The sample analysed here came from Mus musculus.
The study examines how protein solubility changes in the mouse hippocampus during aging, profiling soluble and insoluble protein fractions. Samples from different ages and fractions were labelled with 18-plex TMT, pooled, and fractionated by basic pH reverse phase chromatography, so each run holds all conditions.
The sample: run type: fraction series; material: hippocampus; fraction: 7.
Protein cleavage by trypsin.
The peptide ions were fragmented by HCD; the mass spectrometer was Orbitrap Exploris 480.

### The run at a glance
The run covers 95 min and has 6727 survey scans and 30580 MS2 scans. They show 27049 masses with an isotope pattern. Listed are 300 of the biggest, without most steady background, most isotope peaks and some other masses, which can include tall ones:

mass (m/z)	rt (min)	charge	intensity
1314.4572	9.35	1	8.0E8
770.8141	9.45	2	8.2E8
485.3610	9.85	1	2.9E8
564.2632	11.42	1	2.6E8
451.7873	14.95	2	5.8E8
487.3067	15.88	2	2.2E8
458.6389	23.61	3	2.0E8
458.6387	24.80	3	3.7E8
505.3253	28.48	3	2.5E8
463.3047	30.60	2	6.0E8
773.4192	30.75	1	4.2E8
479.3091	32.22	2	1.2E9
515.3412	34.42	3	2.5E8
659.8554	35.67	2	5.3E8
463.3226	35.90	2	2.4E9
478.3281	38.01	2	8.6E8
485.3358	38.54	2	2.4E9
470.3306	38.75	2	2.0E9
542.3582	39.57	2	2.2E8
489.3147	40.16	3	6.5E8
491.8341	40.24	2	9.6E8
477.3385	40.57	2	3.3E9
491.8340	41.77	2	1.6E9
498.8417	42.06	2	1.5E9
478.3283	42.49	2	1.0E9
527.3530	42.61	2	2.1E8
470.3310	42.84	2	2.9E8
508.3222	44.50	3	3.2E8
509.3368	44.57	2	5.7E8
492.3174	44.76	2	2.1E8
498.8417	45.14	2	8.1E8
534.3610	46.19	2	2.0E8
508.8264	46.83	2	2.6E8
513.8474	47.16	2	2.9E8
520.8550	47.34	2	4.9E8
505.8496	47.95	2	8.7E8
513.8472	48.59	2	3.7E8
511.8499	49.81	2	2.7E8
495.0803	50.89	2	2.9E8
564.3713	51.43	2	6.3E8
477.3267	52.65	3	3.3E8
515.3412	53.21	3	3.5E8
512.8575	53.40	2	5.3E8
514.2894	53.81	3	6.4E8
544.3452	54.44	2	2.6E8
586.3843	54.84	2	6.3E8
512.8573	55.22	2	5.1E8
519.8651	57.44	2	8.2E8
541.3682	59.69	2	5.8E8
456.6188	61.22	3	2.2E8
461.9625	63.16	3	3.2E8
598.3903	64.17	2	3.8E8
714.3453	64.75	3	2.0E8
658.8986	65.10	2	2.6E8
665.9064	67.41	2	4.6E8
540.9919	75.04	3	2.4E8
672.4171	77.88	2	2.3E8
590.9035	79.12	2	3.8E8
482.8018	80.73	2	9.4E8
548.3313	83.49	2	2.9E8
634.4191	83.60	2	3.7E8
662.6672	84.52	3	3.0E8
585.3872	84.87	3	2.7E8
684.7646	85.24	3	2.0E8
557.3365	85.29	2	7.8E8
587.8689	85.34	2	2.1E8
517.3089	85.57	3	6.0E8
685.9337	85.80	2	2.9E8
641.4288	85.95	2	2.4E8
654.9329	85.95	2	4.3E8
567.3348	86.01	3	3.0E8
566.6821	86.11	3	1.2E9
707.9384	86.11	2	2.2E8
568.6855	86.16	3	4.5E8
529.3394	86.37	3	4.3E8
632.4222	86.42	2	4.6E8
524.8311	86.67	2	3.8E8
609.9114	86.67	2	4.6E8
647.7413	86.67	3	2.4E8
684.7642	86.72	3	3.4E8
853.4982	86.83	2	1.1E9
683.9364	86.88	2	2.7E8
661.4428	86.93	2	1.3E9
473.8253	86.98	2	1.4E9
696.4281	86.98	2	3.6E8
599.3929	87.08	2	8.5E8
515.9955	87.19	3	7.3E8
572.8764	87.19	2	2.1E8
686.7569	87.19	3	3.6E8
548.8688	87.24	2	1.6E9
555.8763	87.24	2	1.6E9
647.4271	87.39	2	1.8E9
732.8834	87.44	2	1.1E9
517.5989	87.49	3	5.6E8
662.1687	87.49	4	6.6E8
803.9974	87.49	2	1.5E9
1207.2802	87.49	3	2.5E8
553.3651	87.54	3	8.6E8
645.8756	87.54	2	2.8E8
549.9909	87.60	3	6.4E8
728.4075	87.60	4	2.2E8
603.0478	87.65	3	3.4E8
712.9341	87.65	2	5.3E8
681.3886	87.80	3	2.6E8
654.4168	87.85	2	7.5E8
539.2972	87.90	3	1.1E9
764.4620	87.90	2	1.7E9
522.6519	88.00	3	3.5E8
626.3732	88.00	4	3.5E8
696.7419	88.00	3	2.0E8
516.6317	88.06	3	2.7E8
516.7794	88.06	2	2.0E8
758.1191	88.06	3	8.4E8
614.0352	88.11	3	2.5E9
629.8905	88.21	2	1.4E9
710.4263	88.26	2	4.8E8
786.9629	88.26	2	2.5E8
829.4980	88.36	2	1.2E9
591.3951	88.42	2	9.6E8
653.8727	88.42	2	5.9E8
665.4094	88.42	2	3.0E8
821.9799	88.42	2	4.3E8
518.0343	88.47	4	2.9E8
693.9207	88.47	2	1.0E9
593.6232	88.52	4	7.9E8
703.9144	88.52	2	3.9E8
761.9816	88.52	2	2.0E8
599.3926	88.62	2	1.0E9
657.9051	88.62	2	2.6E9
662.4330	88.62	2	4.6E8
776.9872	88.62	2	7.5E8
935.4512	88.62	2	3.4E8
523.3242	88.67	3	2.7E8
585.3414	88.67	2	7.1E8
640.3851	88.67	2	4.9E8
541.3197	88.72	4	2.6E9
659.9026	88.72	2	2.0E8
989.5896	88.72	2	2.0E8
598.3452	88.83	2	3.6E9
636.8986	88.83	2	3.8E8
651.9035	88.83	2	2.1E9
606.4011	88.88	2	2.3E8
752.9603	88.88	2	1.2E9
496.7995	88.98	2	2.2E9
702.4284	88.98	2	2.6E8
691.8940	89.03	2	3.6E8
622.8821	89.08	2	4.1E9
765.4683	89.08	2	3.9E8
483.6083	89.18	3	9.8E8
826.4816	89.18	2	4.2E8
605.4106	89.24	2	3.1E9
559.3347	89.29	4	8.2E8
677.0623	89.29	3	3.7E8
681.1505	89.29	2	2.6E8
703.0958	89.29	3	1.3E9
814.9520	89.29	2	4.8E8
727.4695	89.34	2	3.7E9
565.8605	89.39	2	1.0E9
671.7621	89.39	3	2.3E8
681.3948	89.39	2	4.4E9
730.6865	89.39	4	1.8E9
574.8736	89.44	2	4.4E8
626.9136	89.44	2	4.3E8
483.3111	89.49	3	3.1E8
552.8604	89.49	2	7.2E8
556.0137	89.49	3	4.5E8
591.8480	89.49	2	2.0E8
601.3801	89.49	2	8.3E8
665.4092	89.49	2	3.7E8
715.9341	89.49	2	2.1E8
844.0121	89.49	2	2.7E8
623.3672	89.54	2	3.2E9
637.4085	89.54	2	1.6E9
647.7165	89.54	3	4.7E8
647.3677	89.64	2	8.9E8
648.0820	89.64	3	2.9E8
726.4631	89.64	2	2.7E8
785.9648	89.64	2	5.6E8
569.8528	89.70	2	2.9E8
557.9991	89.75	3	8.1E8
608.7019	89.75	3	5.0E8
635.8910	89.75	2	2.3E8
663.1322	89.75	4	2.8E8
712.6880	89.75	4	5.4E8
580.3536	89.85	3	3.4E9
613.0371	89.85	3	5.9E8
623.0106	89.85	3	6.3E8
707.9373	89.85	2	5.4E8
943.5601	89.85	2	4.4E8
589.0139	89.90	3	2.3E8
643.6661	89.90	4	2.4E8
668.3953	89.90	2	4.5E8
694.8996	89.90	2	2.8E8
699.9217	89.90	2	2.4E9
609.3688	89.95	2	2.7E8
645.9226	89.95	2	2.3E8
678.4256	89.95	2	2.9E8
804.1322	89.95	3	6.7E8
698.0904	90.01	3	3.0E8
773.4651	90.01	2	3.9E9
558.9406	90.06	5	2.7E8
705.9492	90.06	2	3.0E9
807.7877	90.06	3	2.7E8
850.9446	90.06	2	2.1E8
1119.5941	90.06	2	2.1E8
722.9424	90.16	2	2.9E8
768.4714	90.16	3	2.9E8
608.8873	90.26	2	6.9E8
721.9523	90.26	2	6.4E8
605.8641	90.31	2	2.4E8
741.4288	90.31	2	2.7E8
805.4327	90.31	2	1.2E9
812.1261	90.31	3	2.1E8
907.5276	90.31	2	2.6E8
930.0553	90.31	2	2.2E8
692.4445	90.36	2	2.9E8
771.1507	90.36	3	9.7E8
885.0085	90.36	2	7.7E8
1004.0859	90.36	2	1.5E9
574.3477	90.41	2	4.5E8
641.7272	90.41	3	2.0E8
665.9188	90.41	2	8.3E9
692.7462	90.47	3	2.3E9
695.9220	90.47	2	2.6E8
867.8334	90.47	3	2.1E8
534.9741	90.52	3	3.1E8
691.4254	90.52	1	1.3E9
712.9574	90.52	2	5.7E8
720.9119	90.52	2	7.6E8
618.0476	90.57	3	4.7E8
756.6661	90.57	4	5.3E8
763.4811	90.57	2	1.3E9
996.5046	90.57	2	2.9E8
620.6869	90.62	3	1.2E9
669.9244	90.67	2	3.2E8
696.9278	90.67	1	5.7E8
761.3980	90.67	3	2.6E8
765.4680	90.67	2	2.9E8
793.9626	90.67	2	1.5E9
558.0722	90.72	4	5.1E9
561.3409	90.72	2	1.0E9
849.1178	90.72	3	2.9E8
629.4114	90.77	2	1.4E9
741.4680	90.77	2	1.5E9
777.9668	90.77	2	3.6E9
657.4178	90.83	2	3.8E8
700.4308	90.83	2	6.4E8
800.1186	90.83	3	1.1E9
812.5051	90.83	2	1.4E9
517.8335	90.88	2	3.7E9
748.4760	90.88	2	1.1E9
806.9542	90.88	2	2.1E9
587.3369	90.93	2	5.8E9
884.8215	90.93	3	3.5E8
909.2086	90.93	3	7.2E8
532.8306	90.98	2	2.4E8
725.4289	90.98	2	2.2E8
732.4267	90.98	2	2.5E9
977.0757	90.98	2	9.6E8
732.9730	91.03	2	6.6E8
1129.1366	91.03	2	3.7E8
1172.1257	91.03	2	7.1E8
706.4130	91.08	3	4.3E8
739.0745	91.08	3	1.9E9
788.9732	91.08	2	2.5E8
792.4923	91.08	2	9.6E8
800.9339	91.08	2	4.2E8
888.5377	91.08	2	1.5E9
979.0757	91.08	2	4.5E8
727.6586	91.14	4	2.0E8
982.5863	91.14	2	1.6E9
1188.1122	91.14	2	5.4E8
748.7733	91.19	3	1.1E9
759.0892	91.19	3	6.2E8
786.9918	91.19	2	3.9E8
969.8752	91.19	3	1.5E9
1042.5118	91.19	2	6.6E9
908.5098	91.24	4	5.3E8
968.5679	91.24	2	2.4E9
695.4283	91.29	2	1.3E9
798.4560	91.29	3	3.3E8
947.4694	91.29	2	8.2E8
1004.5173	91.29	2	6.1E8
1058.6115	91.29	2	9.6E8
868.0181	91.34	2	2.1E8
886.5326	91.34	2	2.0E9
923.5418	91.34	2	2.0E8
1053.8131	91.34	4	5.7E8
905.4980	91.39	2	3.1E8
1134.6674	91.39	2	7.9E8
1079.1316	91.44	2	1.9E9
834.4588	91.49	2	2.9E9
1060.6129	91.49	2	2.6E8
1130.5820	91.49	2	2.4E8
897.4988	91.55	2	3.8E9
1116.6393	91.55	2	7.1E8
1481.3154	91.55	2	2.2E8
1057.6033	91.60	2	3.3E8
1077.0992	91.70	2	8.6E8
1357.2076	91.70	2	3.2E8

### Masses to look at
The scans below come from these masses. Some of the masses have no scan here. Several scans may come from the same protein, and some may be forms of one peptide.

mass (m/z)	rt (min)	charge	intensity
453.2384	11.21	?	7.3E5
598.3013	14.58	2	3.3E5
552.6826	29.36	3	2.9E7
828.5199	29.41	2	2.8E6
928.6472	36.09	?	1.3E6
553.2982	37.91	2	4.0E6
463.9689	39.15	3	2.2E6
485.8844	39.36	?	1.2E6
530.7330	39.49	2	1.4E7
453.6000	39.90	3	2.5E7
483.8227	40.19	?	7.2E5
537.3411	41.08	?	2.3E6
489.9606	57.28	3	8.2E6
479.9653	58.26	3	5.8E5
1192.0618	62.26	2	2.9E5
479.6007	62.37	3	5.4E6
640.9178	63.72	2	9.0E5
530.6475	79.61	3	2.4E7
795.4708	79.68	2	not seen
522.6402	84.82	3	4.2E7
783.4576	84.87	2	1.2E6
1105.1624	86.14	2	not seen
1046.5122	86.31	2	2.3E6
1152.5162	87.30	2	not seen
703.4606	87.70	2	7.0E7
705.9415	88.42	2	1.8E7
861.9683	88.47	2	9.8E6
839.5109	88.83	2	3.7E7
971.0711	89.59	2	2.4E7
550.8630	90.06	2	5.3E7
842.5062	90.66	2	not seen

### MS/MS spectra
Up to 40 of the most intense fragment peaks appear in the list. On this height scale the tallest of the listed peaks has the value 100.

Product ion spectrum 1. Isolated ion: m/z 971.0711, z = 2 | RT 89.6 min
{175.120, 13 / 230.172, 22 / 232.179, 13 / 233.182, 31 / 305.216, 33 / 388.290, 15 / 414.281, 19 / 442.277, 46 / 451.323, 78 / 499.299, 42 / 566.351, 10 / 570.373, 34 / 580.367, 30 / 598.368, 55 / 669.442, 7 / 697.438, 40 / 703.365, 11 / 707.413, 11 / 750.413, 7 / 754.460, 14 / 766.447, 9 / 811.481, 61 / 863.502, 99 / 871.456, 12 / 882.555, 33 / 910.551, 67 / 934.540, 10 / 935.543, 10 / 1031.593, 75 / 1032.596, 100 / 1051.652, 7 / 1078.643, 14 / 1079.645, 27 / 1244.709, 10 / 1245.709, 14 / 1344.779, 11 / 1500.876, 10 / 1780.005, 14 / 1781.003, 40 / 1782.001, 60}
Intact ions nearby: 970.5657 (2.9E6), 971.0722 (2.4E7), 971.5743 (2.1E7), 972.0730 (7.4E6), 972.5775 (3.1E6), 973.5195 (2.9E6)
Fragment annotation: 863.50 = y4+ | 451.32 = y1+ | 1031.59 = y6+ | 910.55 = b7+ | 811.48 = b6+ | 598.37 = b3+ | 442.28 = b1+ | 499.30 = b2+ | 697.44 = b4+ | 570.37 = a3+ | 882.56 = a7+ | 305.22 = whole tag | 580.37 = y2+ | 414.28 = a1+ | 1078.64 = b9+ | 1245.71 = y9+ isotope | 754.46 = b5+ | 1244.71 = y9+ | 935.54 = y5+ isotope | 934.54 = y5+ | 766.45 = y3+ | 669.44 = a4+
ID: (+304.21)-HGVVGGVPAPWEK(+304.21) (99%)

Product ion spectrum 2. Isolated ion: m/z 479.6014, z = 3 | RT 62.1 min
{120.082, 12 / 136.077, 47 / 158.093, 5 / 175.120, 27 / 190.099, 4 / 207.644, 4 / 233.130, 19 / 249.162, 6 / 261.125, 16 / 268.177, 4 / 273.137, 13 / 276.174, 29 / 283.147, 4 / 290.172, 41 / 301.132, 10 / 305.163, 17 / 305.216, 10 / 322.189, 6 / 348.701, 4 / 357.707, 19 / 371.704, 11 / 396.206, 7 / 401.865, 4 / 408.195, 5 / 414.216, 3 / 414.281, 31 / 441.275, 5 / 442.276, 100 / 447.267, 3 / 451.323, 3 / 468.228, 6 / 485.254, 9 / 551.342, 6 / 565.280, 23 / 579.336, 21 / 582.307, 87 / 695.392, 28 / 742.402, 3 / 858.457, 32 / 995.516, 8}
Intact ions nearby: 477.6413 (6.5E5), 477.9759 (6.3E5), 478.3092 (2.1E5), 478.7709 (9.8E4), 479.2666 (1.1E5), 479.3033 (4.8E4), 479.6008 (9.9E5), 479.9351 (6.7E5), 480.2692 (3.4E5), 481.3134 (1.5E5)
Fragment annotation: 442.28 = b1+ | 582.31 = y4+ | 136.08 = immonium Y | 290.17 = b2++ | 858.46 = y6+ | 414.28 = a1+ | 695.39 = y5+ | 175.12 = y1+ | 565.28 = y4-NH3+ | 579.34 = b2+ | 233.13 = int PY-CO | 305.16 = y2-NH3+ | 261.13 = int PY | 273.14 = int HY-CO | 120.08 = immonium F | 371.70 = b3++ | 301.13 = int HY | 305.22 = whole tag | 485.25 = y3+ | 995.52 = y7+ | 322.19 = y2+ | 468.23 = y3-NH3+ | 551.34 = a2+ | 408.20 = int PYF | 158.09 = y1-NH3+ | 283.15 = y4-NH3++ | 414.22 = int HYI | 742.40 = b3+
ID: (+304.21)-HHYIPYFR (99%)

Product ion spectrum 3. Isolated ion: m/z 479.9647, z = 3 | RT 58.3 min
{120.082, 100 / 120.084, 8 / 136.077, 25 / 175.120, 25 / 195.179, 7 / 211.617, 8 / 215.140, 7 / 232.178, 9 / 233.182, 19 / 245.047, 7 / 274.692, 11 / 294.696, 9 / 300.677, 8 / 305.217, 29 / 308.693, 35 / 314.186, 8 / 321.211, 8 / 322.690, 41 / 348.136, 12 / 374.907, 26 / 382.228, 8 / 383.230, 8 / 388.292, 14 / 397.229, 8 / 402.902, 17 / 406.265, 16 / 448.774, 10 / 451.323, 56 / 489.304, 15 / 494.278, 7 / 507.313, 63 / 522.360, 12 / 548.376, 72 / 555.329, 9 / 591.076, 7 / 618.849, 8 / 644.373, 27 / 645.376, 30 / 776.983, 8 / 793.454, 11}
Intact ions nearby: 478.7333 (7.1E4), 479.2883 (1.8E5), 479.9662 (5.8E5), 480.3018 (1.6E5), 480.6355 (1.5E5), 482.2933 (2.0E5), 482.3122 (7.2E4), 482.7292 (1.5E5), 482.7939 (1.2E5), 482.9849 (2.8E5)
Fragment annotation: 120.08 = immonium F | 548.38 = y2+ | 507.31 = b2+ | 451.32 = y1+ | 322.69 = b3++ | 305.22 = whole tag | 644.37 = b3+ | 406.27 = b1+ | 489.30 = b2-H2O+ | 274.69 = y2++
ID: (+304.21)-TTHFVPK(+304.21) (90%)

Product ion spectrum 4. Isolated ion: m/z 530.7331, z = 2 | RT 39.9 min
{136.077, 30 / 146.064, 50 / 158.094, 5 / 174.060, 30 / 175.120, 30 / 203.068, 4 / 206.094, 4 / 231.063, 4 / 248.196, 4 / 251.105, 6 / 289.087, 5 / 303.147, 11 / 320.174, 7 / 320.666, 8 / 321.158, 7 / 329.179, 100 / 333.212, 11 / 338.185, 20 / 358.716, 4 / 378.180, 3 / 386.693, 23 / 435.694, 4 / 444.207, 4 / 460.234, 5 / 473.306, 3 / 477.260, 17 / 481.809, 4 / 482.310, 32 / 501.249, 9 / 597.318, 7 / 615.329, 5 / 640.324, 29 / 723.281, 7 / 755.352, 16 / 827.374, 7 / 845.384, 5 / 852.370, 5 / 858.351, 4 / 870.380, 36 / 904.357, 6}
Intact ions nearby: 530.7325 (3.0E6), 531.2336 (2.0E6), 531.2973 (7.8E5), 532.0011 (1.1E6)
Fragment annotation: 329.18 = y4++ | 146.06 = a1+ | 870.38 = y6-NH3+ | 174.06 = b1+ | 136.08 = immonium Y | 175.12 = y1+ | 640.32 = y4-NH3+ | 386.69 = y5++ | 338.19 = y2+ | 477.26 = y3-NH3+ | 755.35 = y5-NH3+ | 320.67 = y4-NH3++ | 723.28 = b5+ | 321.16 = y2-NH3+ | 320.17 = y2-H2O+ | 158.09 = y1-NH3+ | 289.09 = b2+ | 435.69 = y6-NH3++ | 203.07 = int DD-CO | 444.21 = y6++ | 231.06 = int DD | 378.18 = y5-NH3++
ID: (+42.01)-MDDYRYR (99%)

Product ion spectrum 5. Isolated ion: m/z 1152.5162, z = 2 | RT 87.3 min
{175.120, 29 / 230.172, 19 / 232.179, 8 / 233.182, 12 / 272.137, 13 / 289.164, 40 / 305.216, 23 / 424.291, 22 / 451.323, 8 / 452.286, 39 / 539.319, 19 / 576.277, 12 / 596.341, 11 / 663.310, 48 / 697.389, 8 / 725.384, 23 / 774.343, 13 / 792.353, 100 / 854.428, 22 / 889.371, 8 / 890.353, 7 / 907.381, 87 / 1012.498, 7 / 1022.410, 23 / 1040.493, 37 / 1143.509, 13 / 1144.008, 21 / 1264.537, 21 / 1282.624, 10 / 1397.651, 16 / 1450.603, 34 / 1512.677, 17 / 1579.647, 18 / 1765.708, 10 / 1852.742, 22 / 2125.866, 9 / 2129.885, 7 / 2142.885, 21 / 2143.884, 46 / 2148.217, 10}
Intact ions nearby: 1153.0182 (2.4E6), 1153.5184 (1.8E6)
Fragment annotation: 792.35 = y7+ | 907.38 = y8+ | 663.31 = y6+ | 289.16 = y2+ | 452.29 = b1+ | 1040.49 = b7+ | 1450.60 = y13+ | 175.12 = y1+ | 725.38 = b4+ | 1022.41 = y9+ | 305.22 = whole tag | 1852.74 = y17+ | 424.29 = a1+ | 854.43 = b5+ | 1144.01 = precursor-NH3++ | 1264.54 = y11+ | 539.32 = b2+ | 1579.65 = y14+ | 1512.68 = b11+ | 1397.65 = b10+ | 1143.51 = precursor-H2O++ | 272.14 = y2-NH3+ | 774.34 = y7-H2O+ | 576.28 = y5+ | 596.34 = b3+ | 1765.71 = y16+ | 1282.62 = b9+ | 889.37 = y8-H2O+ | 697.39 = a4+ | 890.35 = y8-NH3+ | 1012.50 = a7+
ID: (+304.21)-FSGEEGEIEDDESGTENR (99%)

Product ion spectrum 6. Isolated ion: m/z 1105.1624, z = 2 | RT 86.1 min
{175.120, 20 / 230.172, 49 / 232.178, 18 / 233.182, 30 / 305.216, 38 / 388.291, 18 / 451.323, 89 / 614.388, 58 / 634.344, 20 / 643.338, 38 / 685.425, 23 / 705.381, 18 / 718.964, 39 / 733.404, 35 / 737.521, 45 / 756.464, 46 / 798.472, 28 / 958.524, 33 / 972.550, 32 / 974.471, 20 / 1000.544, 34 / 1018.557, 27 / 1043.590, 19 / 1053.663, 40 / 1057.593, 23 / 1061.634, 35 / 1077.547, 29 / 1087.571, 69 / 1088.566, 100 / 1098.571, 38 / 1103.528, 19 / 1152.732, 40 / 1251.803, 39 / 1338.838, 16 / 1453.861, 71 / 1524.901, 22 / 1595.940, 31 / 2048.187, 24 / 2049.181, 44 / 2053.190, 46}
Fragment annotation: 451.32 = y1+ | 1453.86 = b8+ | 614.39 = y2+ | 756.46 = y4+ | 737.52 = b1+ | 1053.66 = b4+ | 1152.73 = b5+ | 1251.80 = b6+ | 305.22 = whole tag | 958.52 = y6+ | 1595.94 = b10+ | 798.47 = b10++ | 1057.59 = y7+ | 685.43 = y3+ | 1524.90 = b9+ | 1338.84 = b7+
ID: (+304.21)-K(+304.21)STQVVSDAAYK(+304.21) (99%)

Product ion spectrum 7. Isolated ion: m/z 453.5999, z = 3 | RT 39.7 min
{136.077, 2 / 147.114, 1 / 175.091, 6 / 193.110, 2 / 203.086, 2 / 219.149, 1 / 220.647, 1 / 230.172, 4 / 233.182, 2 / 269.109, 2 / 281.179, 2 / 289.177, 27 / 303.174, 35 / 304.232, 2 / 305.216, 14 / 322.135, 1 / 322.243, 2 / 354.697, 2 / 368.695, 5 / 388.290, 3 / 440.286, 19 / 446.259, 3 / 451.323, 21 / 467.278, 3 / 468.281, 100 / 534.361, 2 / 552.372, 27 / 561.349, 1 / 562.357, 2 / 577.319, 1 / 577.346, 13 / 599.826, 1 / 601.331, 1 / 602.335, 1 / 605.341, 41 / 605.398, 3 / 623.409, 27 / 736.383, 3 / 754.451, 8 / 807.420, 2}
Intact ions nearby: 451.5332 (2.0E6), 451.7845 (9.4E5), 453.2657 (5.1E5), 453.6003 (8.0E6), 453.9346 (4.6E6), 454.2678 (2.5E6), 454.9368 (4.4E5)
Fragment annotation: 623.41 = y3+ | 552.37 = y2+ | 451.32 = y1+ | 305.22 = whole tag | 605.40 = y3-H2O+ | 736.38 = b5+ | 807.42 = b6+ | 534.36 = y2-H2O+
ID: (+304.21)-EASSGATK(+304.21) (45%)

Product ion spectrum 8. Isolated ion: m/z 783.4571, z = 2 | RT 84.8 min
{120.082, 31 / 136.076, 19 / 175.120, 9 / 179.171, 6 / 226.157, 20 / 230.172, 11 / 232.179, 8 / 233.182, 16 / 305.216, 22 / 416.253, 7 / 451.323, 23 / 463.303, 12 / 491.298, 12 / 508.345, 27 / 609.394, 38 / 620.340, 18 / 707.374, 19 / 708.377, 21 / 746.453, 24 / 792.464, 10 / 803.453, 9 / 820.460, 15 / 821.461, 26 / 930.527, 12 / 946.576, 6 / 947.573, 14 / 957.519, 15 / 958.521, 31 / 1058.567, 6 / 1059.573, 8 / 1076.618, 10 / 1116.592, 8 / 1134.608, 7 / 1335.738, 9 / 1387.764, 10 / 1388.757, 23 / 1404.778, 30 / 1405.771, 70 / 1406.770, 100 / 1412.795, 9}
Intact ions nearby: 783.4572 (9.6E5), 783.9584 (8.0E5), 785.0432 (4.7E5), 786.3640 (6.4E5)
Fragment annotation: 609.39 = y3+ | 508.35 = y2+ | 746.45 = y4+ | 451.32 = y1+ | 305.22 = whole tag | 707.37 = b3+ | 620.34 = b2+ | 957.52 = b5+ | 820.46 = b4+ | 491.30 = b1+ | 463.30 = a1+ | 792.46 = a4+ | 1059.57 = b6+ isotope | 1058.57 = b6+ | 946.58 = y6+
ID: (+304.21)-WESLHTGK(+304.21) (99%)

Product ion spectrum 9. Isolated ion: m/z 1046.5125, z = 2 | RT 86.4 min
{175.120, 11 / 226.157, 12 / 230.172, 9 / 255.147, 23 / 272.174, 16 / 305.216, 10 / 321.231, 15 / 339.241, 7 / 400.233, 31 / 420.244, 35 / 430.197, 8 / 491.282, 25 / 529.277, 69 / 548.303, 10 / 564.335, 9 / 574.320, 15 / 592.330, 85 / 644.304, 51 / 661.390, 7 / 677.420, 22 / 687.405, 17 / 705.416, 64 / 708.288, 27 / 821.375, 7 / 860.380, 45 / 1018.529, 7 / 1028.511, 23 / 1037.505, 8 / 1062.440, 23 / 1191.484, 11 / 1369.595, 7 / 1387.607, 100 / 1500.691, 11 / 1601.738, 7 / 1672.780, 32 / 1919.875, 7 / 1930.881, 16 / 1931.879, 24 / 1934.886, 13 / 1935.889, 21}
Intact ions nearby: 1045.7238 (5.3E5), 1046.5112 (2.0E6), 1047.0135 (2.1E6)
Fragment annotation: 1387.61 = y13+ | 592.33 = b3+ | 529.28 = y5+ | 705.42 = b4+ | 644.30 = y6+ | 860.38 = y8+ | 420.24 = b1+ | 1672.78 = y16+ | 400.23 = y4+ | 491.28 = b2+ | 255.15 = y2-NH3+ | 1062.44 = y10+ | 677.42 = a4+ | 687.41 = b4-H2O+ | 272.17 = y2+ | 574.32 = b3-H2O+ | 1500.69 = y14+ | 175.12 = y1+ | 1191.48 = y11+ | 305.22 = whole tag | 564.34 = a3+ | 1037.51 = precursor-H2O++ | 1369.60 = y13-H2O+ | 1601.74 = y15+
ID: (+304.21)-DATIPVESDTDDEGAPR (99%)

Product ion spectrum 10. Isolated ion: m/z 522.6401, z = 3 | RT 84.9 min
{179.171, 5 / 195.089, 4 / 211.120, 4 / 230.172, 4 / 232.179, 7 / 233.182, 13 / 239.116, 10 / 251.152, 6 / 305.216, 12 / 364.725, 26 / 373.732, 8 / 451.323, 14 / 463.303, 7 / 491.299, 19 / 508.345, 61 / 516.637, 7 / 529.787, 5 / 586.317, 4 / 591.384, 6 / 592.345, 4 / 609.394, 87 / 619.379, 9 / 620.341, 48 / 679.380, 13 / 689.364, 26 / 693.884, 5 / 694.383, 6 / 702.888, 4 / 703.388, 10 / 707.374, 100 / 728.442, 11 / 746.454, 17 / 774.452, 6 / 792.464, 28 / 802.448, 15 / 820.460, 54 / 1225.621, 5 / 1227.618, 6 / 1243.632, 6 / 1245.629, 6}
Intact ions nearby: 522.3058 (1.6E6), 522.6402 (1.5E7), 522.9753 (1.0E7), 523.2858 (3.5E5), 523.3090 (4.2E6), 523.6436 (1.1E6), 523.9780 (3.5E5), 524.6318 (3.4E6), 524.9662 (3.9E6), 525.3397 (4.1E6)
The same neutral mass as scan 8, in a different charge state and at about the same time. Recurring here: that scan's b1+, b2+, b3+, b4+, y1+, y2+, y3+ and y4+.
Fragment annotation: 707.37 = b3+ | 609.39 = y3+ | 508.35 = y2+ | 820.46 = b4+ | 620.34 = b2+ | 792.46 = a4+ | 689.36 = b3-H2O+ | 364.73 = y4-H2O++ | 491.30 = b1+ | 746.45 = y4+ | 802.45 = b4-H2O+ | 451.32 = y1+ | 679.38 = a3+ | 305.22 = whole tag | 728.44 = y4-H2O+ | 239.12 = int HT | 373.73 = y4++ | 516.64 = precursor-H2O+++ | 463.30 = a1+ | 251.15 = int LH | 591.38 = y3-H2O+ | 529.79 = b6++ | 211.12 = int HT-CO | 592.35 = a2+
ID: (+304.21)-WESLHTGK(+304.21) (99%)

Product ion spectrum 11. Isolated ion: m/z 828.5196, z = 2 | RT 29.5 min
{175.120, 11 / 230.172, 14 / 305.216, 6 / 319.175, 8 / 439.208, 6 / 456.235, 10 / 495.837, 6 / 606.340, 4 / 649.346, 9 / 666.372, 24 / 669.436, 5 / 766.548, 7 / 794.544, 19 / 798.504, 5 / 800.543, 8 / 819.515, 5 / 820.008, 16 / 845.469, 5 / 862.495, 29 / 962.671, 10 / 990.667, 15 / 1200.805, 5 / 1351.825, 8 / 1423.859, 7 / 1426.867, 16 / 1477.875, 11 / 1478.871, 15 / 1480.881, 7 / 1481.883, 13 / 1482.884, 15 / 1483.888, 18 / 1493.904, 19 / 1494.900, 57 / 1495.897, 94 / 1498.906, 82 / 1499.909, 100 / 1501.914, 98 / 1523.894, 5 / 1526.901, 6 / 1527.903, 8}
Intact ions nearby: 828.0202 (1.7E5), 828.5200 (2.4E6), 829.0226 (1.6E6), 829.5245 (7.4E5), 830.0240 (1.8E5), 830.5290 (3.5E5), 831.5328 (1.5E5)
Fragment annotation: 862.50 = y8+ | 666.37 = y6+ | 794.54 = b2+ | 820.01 = precursor-NH3++ | 990.67 = b4+ | 175.12 = y1+ | 456.24 = y4+ | 962.67 = a4+ | 649.35 = y6-NH3+ | 319.18 = y3+ | 766.55 = a2+ | 439.21 = y4-NH3+ | 305.22 = whole tag | 1200.81 = b6+ | 845.47 = y8-NH3+ | 819.52 = precursor-H2O++ | 669.44 = b7++
ID: (+304.21)-GK(+304.21)PVPIHGSR (99%)

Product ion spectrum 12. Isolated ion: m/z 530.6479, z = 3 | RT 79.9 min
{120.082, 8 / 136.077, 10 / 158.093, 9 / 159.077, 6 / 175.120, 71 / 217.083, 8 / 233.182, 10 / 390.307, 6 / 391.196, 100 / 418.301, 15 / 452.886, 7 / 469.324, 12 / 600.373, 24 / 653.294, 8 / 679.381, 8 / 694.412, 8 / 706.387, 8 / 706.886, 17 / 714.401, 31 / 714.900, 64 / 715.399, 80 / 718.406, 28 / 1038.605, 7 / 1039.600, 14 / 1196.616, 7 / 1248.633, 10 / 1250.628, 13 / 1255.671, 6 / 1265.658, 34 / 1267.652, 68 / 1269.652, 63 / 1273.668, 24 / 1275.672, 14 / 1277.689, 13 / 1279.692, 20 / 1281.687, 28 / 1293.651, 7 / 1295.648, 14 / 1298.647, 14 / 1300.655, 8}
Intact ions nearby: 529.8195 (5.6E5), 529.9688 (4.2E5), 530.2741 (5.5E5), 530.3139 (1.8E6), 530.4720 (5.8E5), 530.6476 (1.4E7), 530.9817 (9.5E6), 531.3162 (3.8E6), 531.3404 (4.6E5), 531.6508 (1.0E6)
Fragment annotation: 391.20 = y3+ | 175.12 = y1+ | 600.37 = b5++ | 418.30 = b1+ | 469.32 = b3++ | 158.09 = y1-NH3+ | 120.08 = immonium F | 653.29 = y5+ | 390.31 = a1+
ID: (+304.21)-LSK(+304.21)FDSER (98%)

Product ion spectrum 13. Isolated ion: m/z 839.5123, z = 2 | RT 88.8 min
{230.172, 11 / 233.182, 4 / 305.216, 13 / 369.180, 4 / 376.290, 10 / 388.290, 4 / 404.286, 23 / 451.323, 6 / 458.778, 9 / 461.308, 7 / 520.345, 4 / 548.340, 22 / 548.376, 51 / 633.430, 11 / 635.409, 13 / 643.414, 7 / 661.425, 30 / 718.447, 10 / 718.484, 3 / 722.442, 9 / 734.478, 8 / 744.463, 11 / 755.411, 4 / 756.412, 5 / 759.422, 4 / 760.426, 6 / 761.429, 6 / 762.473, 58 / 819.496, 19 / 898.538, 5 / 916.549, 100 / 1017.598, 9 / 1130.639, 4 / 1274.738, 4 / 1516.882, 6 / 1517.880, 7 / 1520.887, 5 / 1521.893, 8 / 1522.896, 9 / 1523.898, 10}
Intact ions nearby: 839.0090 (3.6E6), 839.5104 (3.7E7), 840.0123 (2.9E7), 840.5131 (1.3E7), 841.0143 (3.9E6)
Fragment annotation: 916.55 = y6+ | 762.47 = b5+ | 548.38 = y2+ | 661.43 = b4+ | 404.29 = b1+ | 548.34 = b3+ | 819.50 = y5+ | 305.22 = whole tag | 635.41 = y3+ | 633.43 = a4+ | 744.46 = b5-H2O+ | 376.29 = a1+ | 1017.60 = y7+ | 458.78 = y6++ | 722.44 = y4+ | 734.48 = a5+ | 461.31 = b2+ | 643.41 = b4-H2O+ | 451.32 = y1+ | 898.54 = y6-H2O+ | 1274.74 = y10+ | 520.35 = a3+ | 1130.64 = b9+ | 369.18 = int PPSS
ID: (+304.21)-VGSLTPPSSPK(+304.21) (99%)

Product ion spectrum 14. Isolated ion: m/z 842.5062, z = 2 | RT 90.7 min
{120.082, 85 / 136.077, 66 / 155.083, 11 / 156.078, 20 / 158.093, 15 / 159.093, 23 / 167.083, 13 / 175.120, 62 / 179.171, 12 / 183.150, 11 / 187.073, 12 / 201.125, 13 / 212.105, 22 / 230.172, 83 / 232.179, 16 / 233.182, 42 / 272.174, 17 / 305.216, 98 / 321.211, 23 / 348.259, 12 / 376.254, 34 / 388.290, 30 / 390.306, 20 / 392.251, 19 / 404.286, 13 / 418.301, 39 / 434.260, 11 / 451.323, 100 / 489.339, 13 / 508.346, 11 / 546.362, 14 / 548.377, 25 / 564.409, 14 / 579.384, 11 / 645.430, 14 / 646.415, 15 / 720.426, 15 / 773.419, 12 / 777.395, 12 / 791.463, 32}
Fragment annotation: 451.32 = y1+ | 305.22 = whole tag | 120.08 = immonium F | 376.25 = b1+ | 791.46 = y4+ | 645.43 = b4+ | 546.36 = b3+ | 489.34 = b2+ | 348.26 = a1+
ID: (+304.21)-AIGVTFPQDK(+304.21) (98%)

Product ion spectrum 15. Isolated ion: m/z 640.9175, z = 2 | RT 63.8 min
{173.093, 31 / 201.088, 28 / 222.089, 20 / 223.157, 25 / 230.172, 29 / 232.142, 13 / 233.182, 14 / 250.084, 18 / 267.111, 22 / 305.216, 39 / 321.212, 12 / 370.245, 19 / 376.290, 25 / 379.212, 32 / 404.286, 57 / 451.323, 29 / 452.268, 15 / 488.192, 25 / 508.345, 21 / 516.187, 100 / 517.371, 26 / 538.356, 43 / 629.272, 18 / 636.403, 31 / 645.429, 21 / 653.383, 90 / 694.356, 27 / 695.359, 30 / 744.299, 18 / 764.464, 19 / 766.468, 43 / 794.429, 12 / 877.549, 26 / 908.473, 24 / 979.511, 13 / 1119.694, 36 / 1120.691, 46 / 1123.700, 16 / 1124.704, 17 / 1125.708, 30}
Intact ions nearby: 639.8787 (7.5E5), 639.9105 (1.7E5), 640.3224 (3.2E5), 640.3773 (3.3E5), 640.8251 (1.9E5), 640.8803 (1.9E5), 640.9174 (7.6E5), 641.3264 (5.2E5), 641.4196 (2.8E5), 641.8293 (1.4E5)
Fragment annotation: 404.29 = b1+ | 305.22 = whole tag | 636.40 = y4+ | 451.32 = y1+ | 877.55 = y6+ | 517.37 = b2+ | 376.29 = a1+ | 645.43 = b3+ | 508.35 = y2+ | 764.46 = y5+
ID: (+304.21)-VIQGAGK(+304.21) (99%)

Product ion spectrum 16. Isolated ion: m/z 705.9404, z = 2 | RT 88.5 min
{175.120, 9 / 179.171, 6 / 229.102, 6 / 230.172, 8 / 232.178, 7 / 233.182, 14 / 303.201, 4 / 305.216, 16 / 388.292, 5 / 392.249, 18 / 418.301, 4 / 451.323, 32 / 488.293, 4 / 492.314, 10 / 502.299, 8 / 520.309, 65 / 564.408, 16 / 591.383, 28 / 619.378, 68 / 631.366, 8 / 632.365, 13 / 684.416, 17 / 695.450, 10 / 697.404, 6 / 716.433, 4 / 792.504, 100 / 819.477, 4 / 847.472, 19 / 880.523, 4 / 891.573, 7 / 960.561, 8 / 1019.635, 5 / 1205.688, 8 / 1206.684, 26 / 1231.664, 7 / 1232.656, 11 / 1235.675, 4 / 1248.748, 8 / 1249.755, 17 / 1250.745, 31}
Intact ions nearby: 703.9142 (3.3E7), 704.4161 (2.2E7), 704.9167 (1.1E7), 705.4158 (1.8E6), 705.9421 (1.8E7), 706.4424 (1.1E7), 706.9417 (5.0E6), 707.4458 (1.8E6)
Fragment annotation: 792.50 = y4+ | 619.38 = b3+ | 520.31 = b2+ | 451.32 = y1+ | 591.38 = a3+ | 847.47 = b5+ | 392.25 = b1+ | 305.22 = whole tag | 564.41 = y2+ | 492.31 = a2+ | 695.45 = y3+ | 502.30 = b2-H2O+ | 960.56 = b6+ | 891.57 = y5+ | 229.10 = int PM | 1019.64 = y6+ | 819.48 = a5+ | 716.43 = b4+
ID: (+304.21)-SQVPMIK(+304.21) (99%)

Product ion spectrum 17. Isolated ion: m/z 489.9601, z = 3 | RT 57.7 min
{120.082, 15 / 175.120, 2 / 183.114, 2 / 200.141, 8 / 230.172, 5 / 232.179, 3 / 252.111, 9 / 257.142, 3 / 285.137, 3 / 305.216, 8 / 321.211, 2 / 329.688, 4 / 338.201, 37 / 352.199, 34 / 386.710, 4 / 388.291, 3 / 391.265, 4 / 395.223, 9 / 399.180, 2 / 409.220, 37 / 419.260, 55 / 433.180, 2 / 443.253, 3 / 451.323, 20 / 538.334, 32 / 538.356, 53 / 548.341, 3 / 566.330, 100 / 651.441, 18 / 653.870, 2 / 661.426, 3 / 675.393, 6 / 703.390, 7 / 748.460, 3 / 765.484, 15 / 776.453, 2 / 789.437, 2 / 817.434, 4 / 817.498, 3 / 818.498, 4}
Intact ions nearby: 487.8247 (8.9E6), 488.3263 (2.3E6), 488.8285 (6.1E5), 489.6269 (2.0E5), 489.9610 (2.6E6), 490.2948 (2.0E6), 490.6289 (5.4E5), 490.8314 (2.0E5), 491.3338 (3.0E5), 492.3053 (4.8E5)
Fragment annotation: 566.33 = b2+ | 419.26 = b1+ | 538.36 = y2+ | 409.22 = b4++ | 352.20 = b3++ | 538.33 = a2+ | 451.32 = y1+ | 651.44 = y3+ | 120.08 = immonium F | 765.48 = y4+ | 252.11 = int HN | 305.22 = whole tag | 703.39 = b3+ | 675.39 = a3+ | 817.43 = b4+ | 391.27 = a1+ | 257.14 = int FH-CO | 285.14 = int FH | 748.46 = y4-NH3+ | 399.18 = int FHN | 789.44 = a4+
ID: (+304.21)-NFHNISK(+304.21) (99%)

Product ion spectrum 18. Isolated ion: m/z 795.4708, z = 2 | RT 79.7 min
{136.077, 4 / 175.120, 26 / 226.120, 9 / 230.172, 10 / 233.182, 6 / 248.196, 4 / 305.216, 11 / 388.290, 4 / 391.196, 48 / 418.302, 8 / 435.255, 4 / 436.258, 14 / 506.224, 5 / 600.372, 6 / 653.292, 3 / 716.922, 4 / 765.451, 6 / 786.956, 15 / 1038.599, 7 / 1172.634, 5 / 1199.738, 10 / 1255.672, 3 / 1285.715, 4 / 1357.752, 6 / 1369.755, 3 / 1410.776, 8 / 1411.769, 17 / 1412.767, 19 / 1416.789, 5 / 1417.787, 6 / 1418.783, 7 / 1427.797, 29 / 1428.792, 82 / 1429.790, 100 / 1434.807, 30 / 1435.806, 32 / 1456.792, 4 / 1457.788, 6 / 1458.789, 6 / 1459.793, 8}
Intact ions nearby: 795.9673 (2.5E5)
Same neutral mass as scan 12, at another charge and at about the same time. Recurring here: scan 12's b1+, b5++, y1+, y3+ and y5+.
Fragment annotation: 391.20 = y3+ | 175.12 = y1+ | 786.96 = precursor-NH3++ | 305.22 = whole tag | 1199.74 = b5+ | 418.30 = b1+ | 600.37 = b5++ | 1172.63 = y7+ | 506.22 = y4+ | 653.29 = y5+
ID: (+304.21)-LSK(+304.21)FDSER (98%)

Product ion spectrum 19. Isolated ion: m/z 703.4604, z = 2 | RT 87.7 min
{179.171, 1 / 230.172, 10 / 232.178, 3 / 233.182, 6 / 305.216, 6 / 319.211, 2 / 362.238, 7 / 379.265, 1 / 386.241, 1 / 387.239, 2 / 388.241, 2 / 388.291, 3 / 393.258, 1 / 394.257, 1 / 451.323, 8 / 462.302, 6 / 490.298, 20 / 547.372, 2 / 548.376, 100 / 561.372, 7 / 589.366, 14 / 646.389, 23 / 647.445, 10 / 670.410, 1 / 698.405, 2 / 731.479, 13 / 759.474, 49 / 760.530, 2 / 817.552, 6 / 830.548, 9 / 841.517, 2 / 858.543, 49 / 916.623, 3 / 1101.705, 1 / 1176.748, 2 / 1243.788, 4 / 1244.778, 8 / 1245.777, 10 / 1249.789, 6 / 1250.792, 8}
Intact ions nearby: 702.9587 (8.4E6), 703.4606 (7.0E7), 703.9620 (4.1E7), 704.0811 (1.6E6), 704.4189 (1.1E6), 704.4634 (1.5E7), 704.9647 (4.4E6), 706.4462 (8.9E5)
Fragment annotation: 548.38 = y2+ | 858.54 = b6+ | 759.47 = b5+ | 646.39 = b4+ | 490.30 = b2+ | 589.37 = b3+ | 731.48 = a5+ | 647.45 = y3+ | 830.55 = a6+ | 451.32 = y1+ | 362.24 = b1+ | 561.37 = a3+ | 817.55 = y5+ | 462.30 = a2+ | 305.22 = whole tag | 916.62 = y6+ | 760.53 = y4+ | 841.52 = b6-NH3+
ID: (+304.21)-GQVGLVPK(+304.21) (99%)

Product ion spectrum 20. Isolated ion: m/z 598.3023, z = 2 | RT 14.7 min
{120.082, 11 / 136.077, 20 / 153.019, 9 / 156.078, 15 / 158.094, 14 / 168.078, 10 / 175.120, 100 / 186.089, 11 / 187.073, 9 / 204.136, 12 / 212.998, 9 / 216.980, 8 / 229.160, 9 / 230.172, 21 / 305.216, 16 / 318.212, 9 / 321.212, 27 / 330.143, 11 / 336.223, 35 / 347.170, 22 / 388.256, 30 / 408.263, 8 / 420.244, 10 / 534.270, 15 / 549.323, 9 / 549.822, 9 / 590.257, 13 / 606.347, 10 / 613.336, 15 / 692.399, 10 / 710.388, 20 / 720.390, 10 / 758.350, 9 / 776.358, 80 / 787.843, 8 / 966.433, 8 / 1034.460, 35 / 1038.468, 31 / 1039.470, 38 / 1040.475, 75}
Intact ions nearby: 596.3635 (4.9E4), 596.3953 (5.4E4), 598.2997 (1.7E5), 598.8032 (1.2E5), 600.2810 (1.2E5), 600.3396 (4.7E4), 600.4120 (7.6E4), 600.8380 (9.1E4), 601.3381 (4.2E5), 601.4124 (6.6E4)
Fragment annotation: 175.12 = y1+ | 776.36 = y8+ | 347.17 = y3+ | 305.22 = whole tag | 158.09 = y1-NH3+ | 590.26 = y6+ | 330.14 = y3-NH3+ | 720.39 = b5+ | 420.24 = b1+ | 606.35 = b3+ | 692.40 = a5+ | 758.35 = y8-H2O+
ID: (+304.21)-DSVGGEGDR (98%)

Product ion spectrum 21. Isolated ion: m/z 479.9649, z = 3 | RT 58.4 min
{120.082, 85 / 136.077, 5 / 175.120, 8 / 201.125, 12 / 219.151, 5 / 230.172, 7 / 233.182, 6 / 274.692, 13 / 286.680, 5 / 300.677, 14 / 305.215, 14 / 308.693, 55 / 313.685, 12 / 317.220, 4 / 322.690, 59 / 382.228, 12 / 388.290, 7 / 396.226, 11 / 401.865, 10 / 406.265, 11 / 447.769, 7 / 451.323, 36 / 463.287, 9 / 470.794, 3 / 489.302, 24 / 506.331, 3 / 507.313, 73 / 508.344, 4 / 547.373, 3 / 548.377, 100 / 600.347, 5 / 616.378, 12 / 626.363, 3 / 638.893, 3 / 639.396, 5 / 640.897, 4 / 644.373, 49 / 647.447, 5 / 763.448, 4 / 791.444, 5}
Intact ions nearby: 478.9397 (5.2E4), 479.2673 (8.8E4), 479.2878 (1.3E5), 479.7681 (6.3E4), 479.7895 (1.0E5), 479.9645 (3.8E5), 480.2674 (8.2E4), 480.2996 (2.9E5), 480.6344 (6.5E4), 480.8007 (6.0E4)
Same precursor as scan 3 and at about the same time. Recurring here: that scan's b1+, b2+, b3+, b3++, y1+, y2+ and y2++.
Fragment annotation: 548.38 = y2+ | 120.08 = immonium F | 507.31 = b2+ | 322.69 = b3++ | 644.37 = b3+ | 451.32 = y1+ | 489.30 = b2-H2O+ | 305.22 = whole tag | 274.69 = y2++ | 313.69 = b3-H2O++ | 616.38 = a3+ | 396.23 = b4++ | 406.27 = b1+ | 647.45 = y3+ | 791.44 = b4+ | 763.45 = a4+ | 626.36 = b3-H2O+
ID: (+304.21)-TTHFVPK(+304.21) (99%)

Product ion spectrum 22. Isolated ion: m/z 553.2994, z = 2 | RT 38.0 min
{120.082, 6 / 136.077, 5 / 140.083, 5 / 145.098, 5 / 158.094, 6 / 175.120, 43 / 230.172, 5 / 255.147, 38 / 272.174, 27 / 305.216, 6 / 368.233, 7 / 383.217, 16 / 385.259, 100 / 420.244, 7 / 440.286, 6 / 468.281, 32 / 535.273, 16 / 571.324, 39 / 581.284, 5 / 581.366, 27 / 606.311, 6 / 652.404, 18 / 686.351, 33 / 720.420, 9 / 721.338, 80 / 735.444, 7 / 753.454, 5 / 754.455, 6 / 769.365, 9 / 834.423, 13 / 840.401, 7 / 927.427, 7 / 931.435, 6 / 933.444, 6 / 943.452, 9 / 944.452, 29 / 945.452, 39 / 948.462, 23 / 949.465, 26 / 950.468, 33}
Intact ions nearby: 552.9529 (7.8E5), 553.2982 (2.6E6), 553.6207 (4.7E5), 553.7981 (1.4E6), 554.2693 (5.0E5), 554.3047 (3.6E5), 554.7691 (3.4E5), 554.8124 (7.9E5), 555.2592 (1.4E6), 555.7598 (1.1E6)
Fragment annotation: 385.26 = y3+ | 721.34 = b4+ | 175.12 = y1+ | 571.32 = y5+ | 255.15 = y2-NH3+ | 686.35 = y6+ | 272.17 = y2+ | 535.27 = b2+ | 834.42 = b5+ | 420.24 = b1+ | 368.23 = y3-NH3+ | 158.09 = y1-NH3+ | 606.31 = b3+ | 305.22 = whole tag
ID: (+304.21)-DDADLPR (99%)

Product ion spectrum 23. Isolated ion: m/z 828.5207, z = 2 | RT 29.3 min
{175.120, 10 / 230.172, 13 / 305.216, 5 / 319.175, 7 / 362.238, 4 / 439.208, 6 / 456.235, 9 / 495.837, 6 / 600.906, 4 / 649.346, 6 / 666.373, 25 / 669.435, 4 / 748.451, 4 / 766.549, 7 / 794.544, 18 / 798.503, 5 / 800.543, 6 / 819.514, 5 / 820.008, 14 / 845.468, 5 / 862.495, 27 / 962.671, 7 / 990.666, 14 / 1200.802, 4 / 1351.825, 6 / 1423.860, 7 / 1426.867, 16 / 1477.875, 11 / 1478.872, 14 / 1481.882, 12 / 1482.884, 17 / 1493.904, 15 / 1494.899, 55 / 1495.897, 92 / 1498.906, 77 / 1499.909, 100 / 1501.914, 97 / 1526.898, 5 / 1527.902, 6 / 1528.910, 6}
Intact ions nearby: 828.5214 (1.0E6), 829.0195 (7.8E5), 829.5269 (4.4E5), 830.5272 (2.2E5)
Same precursor as scan 11 and at about the same time. Shared peaks include that scan's b4+, b6+, b7++, y1+, y3+, y4+, y6+ and y8+.
Fragment annotation: 862.50 = y8+ | 666.37 = y6+ | 794.54 = b2+ | 820.01 = precursor-NH3++ | 990.67 = b4+ | 175.12 = y1+ | 456.24 = y4+ | 766.55 = a2+ | 319.18 = y3+ | 962.67 = a4+ | 649.35 = y6-NH3+ | 439.21 = y4-NH3+ | 819.51 = precursor-H2O++ | 305.22 = whole tag | 845.47 = y8-NH3+ | 669.44 = b7++ | 1200.80 = b6+ | 600.91 = b6++ | 362.24 = b1+
ID: (+304.21)-GK(+304.21)PVPIHGSR (99%)

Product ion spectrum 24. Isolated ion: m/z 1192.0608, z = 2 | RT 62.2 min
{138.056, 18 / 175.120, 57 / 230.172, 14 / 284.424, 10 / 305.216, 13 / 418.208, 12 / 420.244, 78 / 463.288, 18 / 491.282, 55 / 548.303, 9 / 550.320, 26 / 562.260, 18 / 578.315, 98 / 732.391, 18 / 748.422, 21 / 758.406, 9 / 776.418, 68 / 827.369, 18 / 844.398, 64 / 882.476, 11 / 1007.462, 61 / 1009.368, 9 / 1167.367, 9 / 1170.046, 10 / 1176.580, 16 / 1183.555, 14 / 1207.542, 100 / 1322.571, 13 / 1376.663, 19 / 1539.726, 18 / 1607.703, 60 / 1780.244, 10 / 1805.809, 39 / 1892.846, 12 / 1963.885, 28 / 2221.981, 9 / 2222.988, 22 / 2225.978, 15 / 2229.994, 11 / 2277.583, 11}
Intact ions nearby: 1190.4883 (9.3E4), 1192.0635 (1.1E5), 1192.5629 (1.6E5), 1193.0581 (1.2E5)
Fragment annotation: 1207.54 = y12+ | 578.32 = b3+ | 420.24 = b1+ | 776.42 = b5+ | 844.40 = y9+ | 1007.46 = y10+ | 1607.70 = y16+ | 175.12 = y1+ | 491.28 = b2+ | 1805.81 = y18+ | 1963.89 = y20+ | 550.32 = a3+ | 748.42 = a5+ | 1376.66 = b11+ | 463.29 = a2+ | 1539.73 = b12+ | 827.37 = y9-NH3+ | 562.26 = y6+ | 1176.58 = b9+ | 1183.56 = precursor-NH3++ | 305.22 = whole tag | 1322.57 = y13+ | 1892.85 = y19+ | 418.21 = y4+ | 758.41 = b5-H2O+
ID: (+304.21)-DASPTPSTDAEYPANGSGADR (99%)

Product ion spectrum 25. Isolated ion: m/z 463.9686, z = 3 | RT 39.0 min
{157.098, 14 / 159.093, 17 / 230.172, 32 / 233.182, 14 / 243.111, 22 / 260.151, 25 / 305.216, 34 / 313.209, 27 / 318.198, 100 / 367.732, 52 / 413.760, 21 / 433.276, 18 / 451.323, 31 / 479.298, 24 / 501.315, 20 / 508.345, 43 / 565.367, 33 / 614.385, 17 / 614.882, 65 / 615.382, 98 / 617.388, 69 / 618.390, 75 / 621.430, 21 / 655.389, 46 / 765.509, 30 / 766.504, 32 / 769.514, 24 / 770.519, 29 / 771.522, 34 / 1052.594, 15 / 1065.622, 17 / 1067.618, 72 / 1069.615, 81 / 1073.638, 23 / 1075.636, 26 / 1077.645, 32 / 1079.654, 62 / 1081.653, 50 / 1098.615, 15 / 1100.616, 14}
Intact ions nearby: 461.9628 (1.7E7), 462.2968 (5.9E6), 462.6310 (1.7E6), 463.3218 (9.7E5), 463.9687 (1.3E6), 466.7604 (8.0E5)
Fragment annotation: 615.38 = b3+ | 655.39 = b4-NH3+ | 508.35 = y2+ | 305.22 = whole tag | 451.32 = y1+ | 621.43 = y3+ | 501.32 = b2-NH3+
ID: (+304.21)-GRPGPLGK(+304.21) (95%)

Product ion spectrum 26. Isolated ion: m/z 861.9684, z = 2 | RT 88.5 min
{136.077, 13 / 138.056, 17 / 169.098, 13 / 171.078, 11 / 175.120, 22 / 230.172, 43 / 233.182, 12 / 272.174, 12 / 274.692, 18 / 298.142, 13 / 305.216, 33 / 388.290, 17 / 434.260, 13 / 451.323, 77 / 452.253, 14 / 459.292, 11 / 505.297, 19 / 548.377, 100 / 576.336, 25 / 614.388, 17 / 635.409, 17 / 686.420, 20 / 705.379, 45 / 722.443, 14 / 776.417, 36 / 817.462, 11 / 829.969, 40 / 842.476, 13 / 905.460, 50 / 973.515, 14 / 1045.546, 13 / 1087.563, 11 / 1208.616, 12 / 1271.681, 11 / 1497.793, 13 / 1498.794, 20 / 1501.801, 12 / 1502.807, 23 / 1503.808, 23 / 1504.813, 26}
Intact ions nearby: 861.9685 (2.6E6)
Fragment annotation: 451.32 = y1+ | 829.97 = precursor-CH4SO++ | 305.22 = whole tag | 686.42 = b4-CH4SO+ | 614.39 = y2+ | 973.52 = y5+ | 452.25 = b1+ | 1045.55 = b7-CH4SO+ | 842.48 = y4+ | 136.08 = immonium Y | 1208.62 = b8-CH4SO+ | 459.29 = b2-CH4SO+ | 817.46 = b5-CH4SO+ | 1087.56 = y6+ | 1271.68 = y8+
ID: (+304.21)-M(+15.99)ALNMNNYK(+304.21) (99%)

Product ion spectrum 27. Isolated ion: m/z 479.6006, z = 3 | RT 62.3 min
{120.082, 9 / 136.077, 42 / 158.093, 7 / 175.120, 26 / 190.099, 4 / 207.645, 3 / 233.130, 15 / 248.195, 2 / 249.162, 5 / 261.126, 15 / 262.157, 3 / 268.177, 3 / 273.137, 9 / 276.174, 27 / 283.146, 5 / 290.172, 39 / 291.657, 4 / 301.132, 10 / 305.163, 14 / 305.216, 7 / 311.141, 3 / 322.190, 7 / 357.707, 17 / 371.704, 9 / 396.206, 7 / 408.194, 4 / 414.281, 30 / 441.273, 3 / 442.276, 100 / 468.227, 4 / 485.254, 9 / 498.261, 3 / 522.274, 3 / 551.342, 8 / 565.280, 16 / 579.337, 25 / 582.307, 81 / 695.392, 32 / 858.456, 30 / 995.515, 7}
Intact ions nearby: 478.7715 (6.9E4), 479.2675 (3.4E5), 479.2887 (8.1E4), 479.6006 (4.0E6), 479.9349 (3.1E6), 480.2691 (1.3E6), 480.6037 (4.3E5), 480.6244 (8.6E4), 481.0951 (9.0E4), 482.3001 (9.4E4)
The same precursor as scan 2 and at about the same time. Shared peaks include that scan's b3++, y1+, y2+, y3+, y4+, y5+, y6+ and y7+.
Fragment annotation: 442.28 = b1+ | 582.31 = y4+ | 136.08 = immonium Y | 290.17 = b2++ | 695.39 = y5+ | 858.46 = y6+ | 414.28 = a1+ | 175.12 = y1+ | 579.34 = b2+ | 565.28 = y4-NH3+ | 261.13 = int PY | 233.13 = int PY-CO | 305.16 = y2-NH3+ | 301.13 = int HY | 273.14 = int HY-CO | 120.08 = immonium F | 371.70 = b3++ | 485.25 = y3+ | 551.34 = a2+ | 305.22 = whole tag | 995.52 = y7+ | 158.09 = y1-NH3+ | 322.19 = y2+ | 283.15 = y4-NH3++ | 468.23 = y3-NH3+ | 291.66 = y4++ | 408.19 = int PYF | 498.26 = y7++ | 311.14 = int YF
ID: (+304.21)-HHYIPYFR (99%)

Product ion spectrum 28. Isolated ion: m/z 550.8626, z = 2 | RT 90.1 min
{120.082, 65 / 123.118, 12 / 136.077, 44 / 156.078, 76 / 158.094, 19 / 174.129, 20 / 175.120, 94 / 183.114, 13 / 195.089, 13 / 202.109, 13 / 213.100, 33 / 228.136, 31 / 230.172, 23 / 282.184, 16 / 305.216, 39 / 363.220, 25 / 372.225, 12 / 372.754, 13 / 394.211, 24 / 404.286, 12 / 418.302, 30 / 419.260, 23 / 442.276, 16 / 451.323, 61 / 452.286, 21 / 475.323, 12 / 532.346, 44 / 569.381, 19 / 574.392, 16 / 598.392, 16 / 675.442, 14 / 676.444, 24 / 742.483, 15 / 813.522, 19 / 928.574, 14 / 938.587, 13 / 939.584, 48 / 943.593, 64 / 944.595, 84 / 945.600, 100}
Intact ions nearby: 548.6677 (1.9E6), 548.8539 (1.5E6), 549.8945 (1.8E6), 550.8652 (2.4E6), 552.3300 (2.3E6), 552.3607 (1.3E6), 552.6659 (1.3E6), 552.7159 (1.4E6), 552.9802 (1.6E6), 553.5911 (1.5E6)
Fragment annotation: 175.12 = y1+ | 532.35 = b2+ | 305.22 = whole tag | 419.26 = b1+ | 813.52 = b5+ | 569.38 = y5+ | 158.09 = y1-NH3+ | 742.48 = b4+
ID: (+304.21)-NLPLALR (98%)

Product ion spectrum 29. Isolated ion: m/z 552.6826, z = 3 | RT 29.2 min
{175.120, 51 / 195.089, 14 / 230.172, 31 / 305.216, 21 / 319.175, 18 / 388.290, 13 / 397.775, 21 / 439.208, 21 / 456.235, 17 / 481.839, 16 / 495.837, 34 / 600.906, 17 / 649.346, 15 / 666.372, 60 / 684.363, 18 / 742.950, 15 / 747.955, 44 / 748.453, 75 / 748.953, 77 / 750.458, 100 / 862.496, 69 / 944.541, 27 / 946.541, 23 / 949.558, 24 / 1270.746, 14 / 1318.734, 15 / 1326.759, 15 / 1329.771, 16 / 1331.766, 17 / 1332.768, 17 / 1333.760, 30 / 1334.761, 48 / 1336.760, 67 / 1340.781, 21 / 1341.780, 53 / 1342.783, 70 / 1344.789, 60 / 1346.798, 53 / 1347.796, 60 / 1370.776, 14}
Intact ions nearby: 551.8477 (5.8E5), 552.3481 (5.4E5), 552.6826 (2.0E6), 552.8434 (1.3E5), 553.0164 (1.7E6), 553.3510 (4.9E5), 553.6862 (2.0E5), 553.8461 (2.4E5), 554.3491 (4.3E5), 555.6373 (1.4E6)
The same neutral mass as scan 23, at another charge and at about the same time. Shared peaks include that scan's b6++, y1+, y3+, y4+, y6+ and y8+.
Fragment annotation: 862.50 = y8+ | 666.37 = y6+ | 175.12 = y1+ | 495.84 = b4++ | 305.22 = whole tag | 397.78 = b2++ | 439.21 = y4-NH3+ | 319.18 = y3+ | 600.91 = b6++ | 456.24 = y4+ | 649.35 = y6-NH3+
ID: (+304.21)-GK(+304.21)PVPIHGSR (99%)

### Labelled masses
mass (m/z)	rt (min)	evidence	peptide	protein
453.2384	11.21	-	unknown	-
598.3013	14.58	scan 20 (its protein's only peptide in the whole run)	(+304.21)-DSVGGEGDR	Slc33a1 (rests on one peptide)
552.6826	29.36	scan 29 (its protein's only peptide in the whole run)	(+304.21)-GK(+304.21)PVPIHGSR	Cnp (rests on one peptide)
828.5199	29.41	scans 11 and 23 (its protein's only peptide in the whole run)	(+304.21)-GK(+304.21)PVPIHGSR	Cnp (rests on one peptide)
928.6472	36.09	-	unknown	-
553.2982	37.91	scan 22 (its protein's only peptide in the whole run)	(+304.21)-DDADLPR	Robo2 (rests on one peptide)
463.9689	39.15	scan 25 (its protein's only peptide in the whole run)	(+304.21)-GRPGPLGK(+304.21)	Ppfia1 (rests on one peptide)
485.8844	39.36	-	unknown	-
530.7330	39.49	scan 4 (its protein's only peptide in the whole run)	(+42.01)-MDDYRYR	Sv2b (rests on one peptide)
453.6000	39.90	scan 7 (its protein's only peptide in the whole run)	(+304.21)-EASSGATK(+304.21) (only a guess)	Col6a1, if the peptide is right (rests on one peptide)
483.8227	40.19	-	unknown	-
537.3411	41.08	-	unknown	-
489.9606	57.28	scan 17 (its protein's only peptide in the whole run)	(+304.21)-NFHNISK(+304.21)	Gucy1a2 (rests on one peptide)
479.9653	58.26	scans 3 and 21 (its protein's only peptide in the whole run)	(+304.21)-TTHFVPK(+304.21)	Senp2 (rests on one peptide)
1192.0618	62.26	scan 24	(+304.21)-DASPTPSTDAEYPANGSGADR	Nck2
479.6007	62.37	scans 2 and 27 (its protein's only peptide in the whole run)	(+304.21)-HHYIPYFR	Ablim2 (or a close relative) (rests on one peptide)
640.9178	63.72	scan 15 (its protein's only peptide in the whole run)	(+304.21)-VIQGAGK(+304.21)	Zbtb7a (rests on one peptide)
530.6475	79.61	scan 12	(+304.21)-LSK(+304.21)FDSER	Ap2m1
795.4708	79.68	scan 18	(+304.21)-LSK(+304.21)FDSER	Ap2m1
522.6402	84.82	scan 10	(+304.21)-WESLHTGK(+304.21)	Thrap3
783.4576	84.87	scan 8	(+304.21)-WESLHTGK(+304.21)	Thrap3
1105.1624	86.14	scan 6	(+304.21)-K(+304.21)STQVVSDAAYK(+304.21)	Nebl
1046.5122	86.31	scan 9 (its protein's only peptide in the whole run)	(+304.21)-DATIPVESDTDDEGAPR	Nmd3 (rests on one peptide)
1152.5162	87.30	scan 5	(+304.21)-FSGEEGEIEDDESGTENR	Thrap3
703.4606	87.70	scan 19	(+304.21)-GQVGLVPK(+304.21)	Nck2
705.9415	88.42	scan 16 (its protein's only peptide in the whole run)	(+304.21)-SQVPMIK(+304.21)	Traf3 (rests on one peptide)
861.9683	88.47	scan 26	(+304.21)-M(+15.99)ALNMNNYK(+304.21)	Nebl
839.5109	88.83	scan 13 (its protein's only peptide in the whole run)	(+304.21)-VGSLTPPSSPK(+304.21)	Aak1 (rests on one peptide)
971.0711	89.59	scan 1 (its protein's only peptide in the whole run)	(+304.21)-HGVVGGVPAPWEK(+304.21)	Grin2b (rests on one peptide)
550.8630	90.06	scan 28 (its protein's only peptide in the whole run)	(+304.21)-NLPLALR	Alg2 (rests on one peptide)
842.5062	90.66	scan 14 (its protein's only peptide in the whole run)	(+304.21)-AIGVTFPQDK(+304.21)	Dhdh (rests on one peptide)

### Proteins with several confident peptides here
- Scans 5, 8 and 10: 2 peptides of Thyroid hormone receptor-associated protein 3 (Thrap3, Q569Z6). These scans cover residues 469-476 and 923-940 of its 951 residues.
- Scans 6 and 26: 2 peptides of LIM zinc-binding domain-containing Nebulette (Nebl, Q9DC07). These scans cover residues 37-45 and 148-159 of its 270 residues.
- Scans 19 and 24: 2 peptides of Cytoplasmic protein NCK2 (Nck2, O55033). These scans cover residues 88-108 and 242-249 of its 380 residues.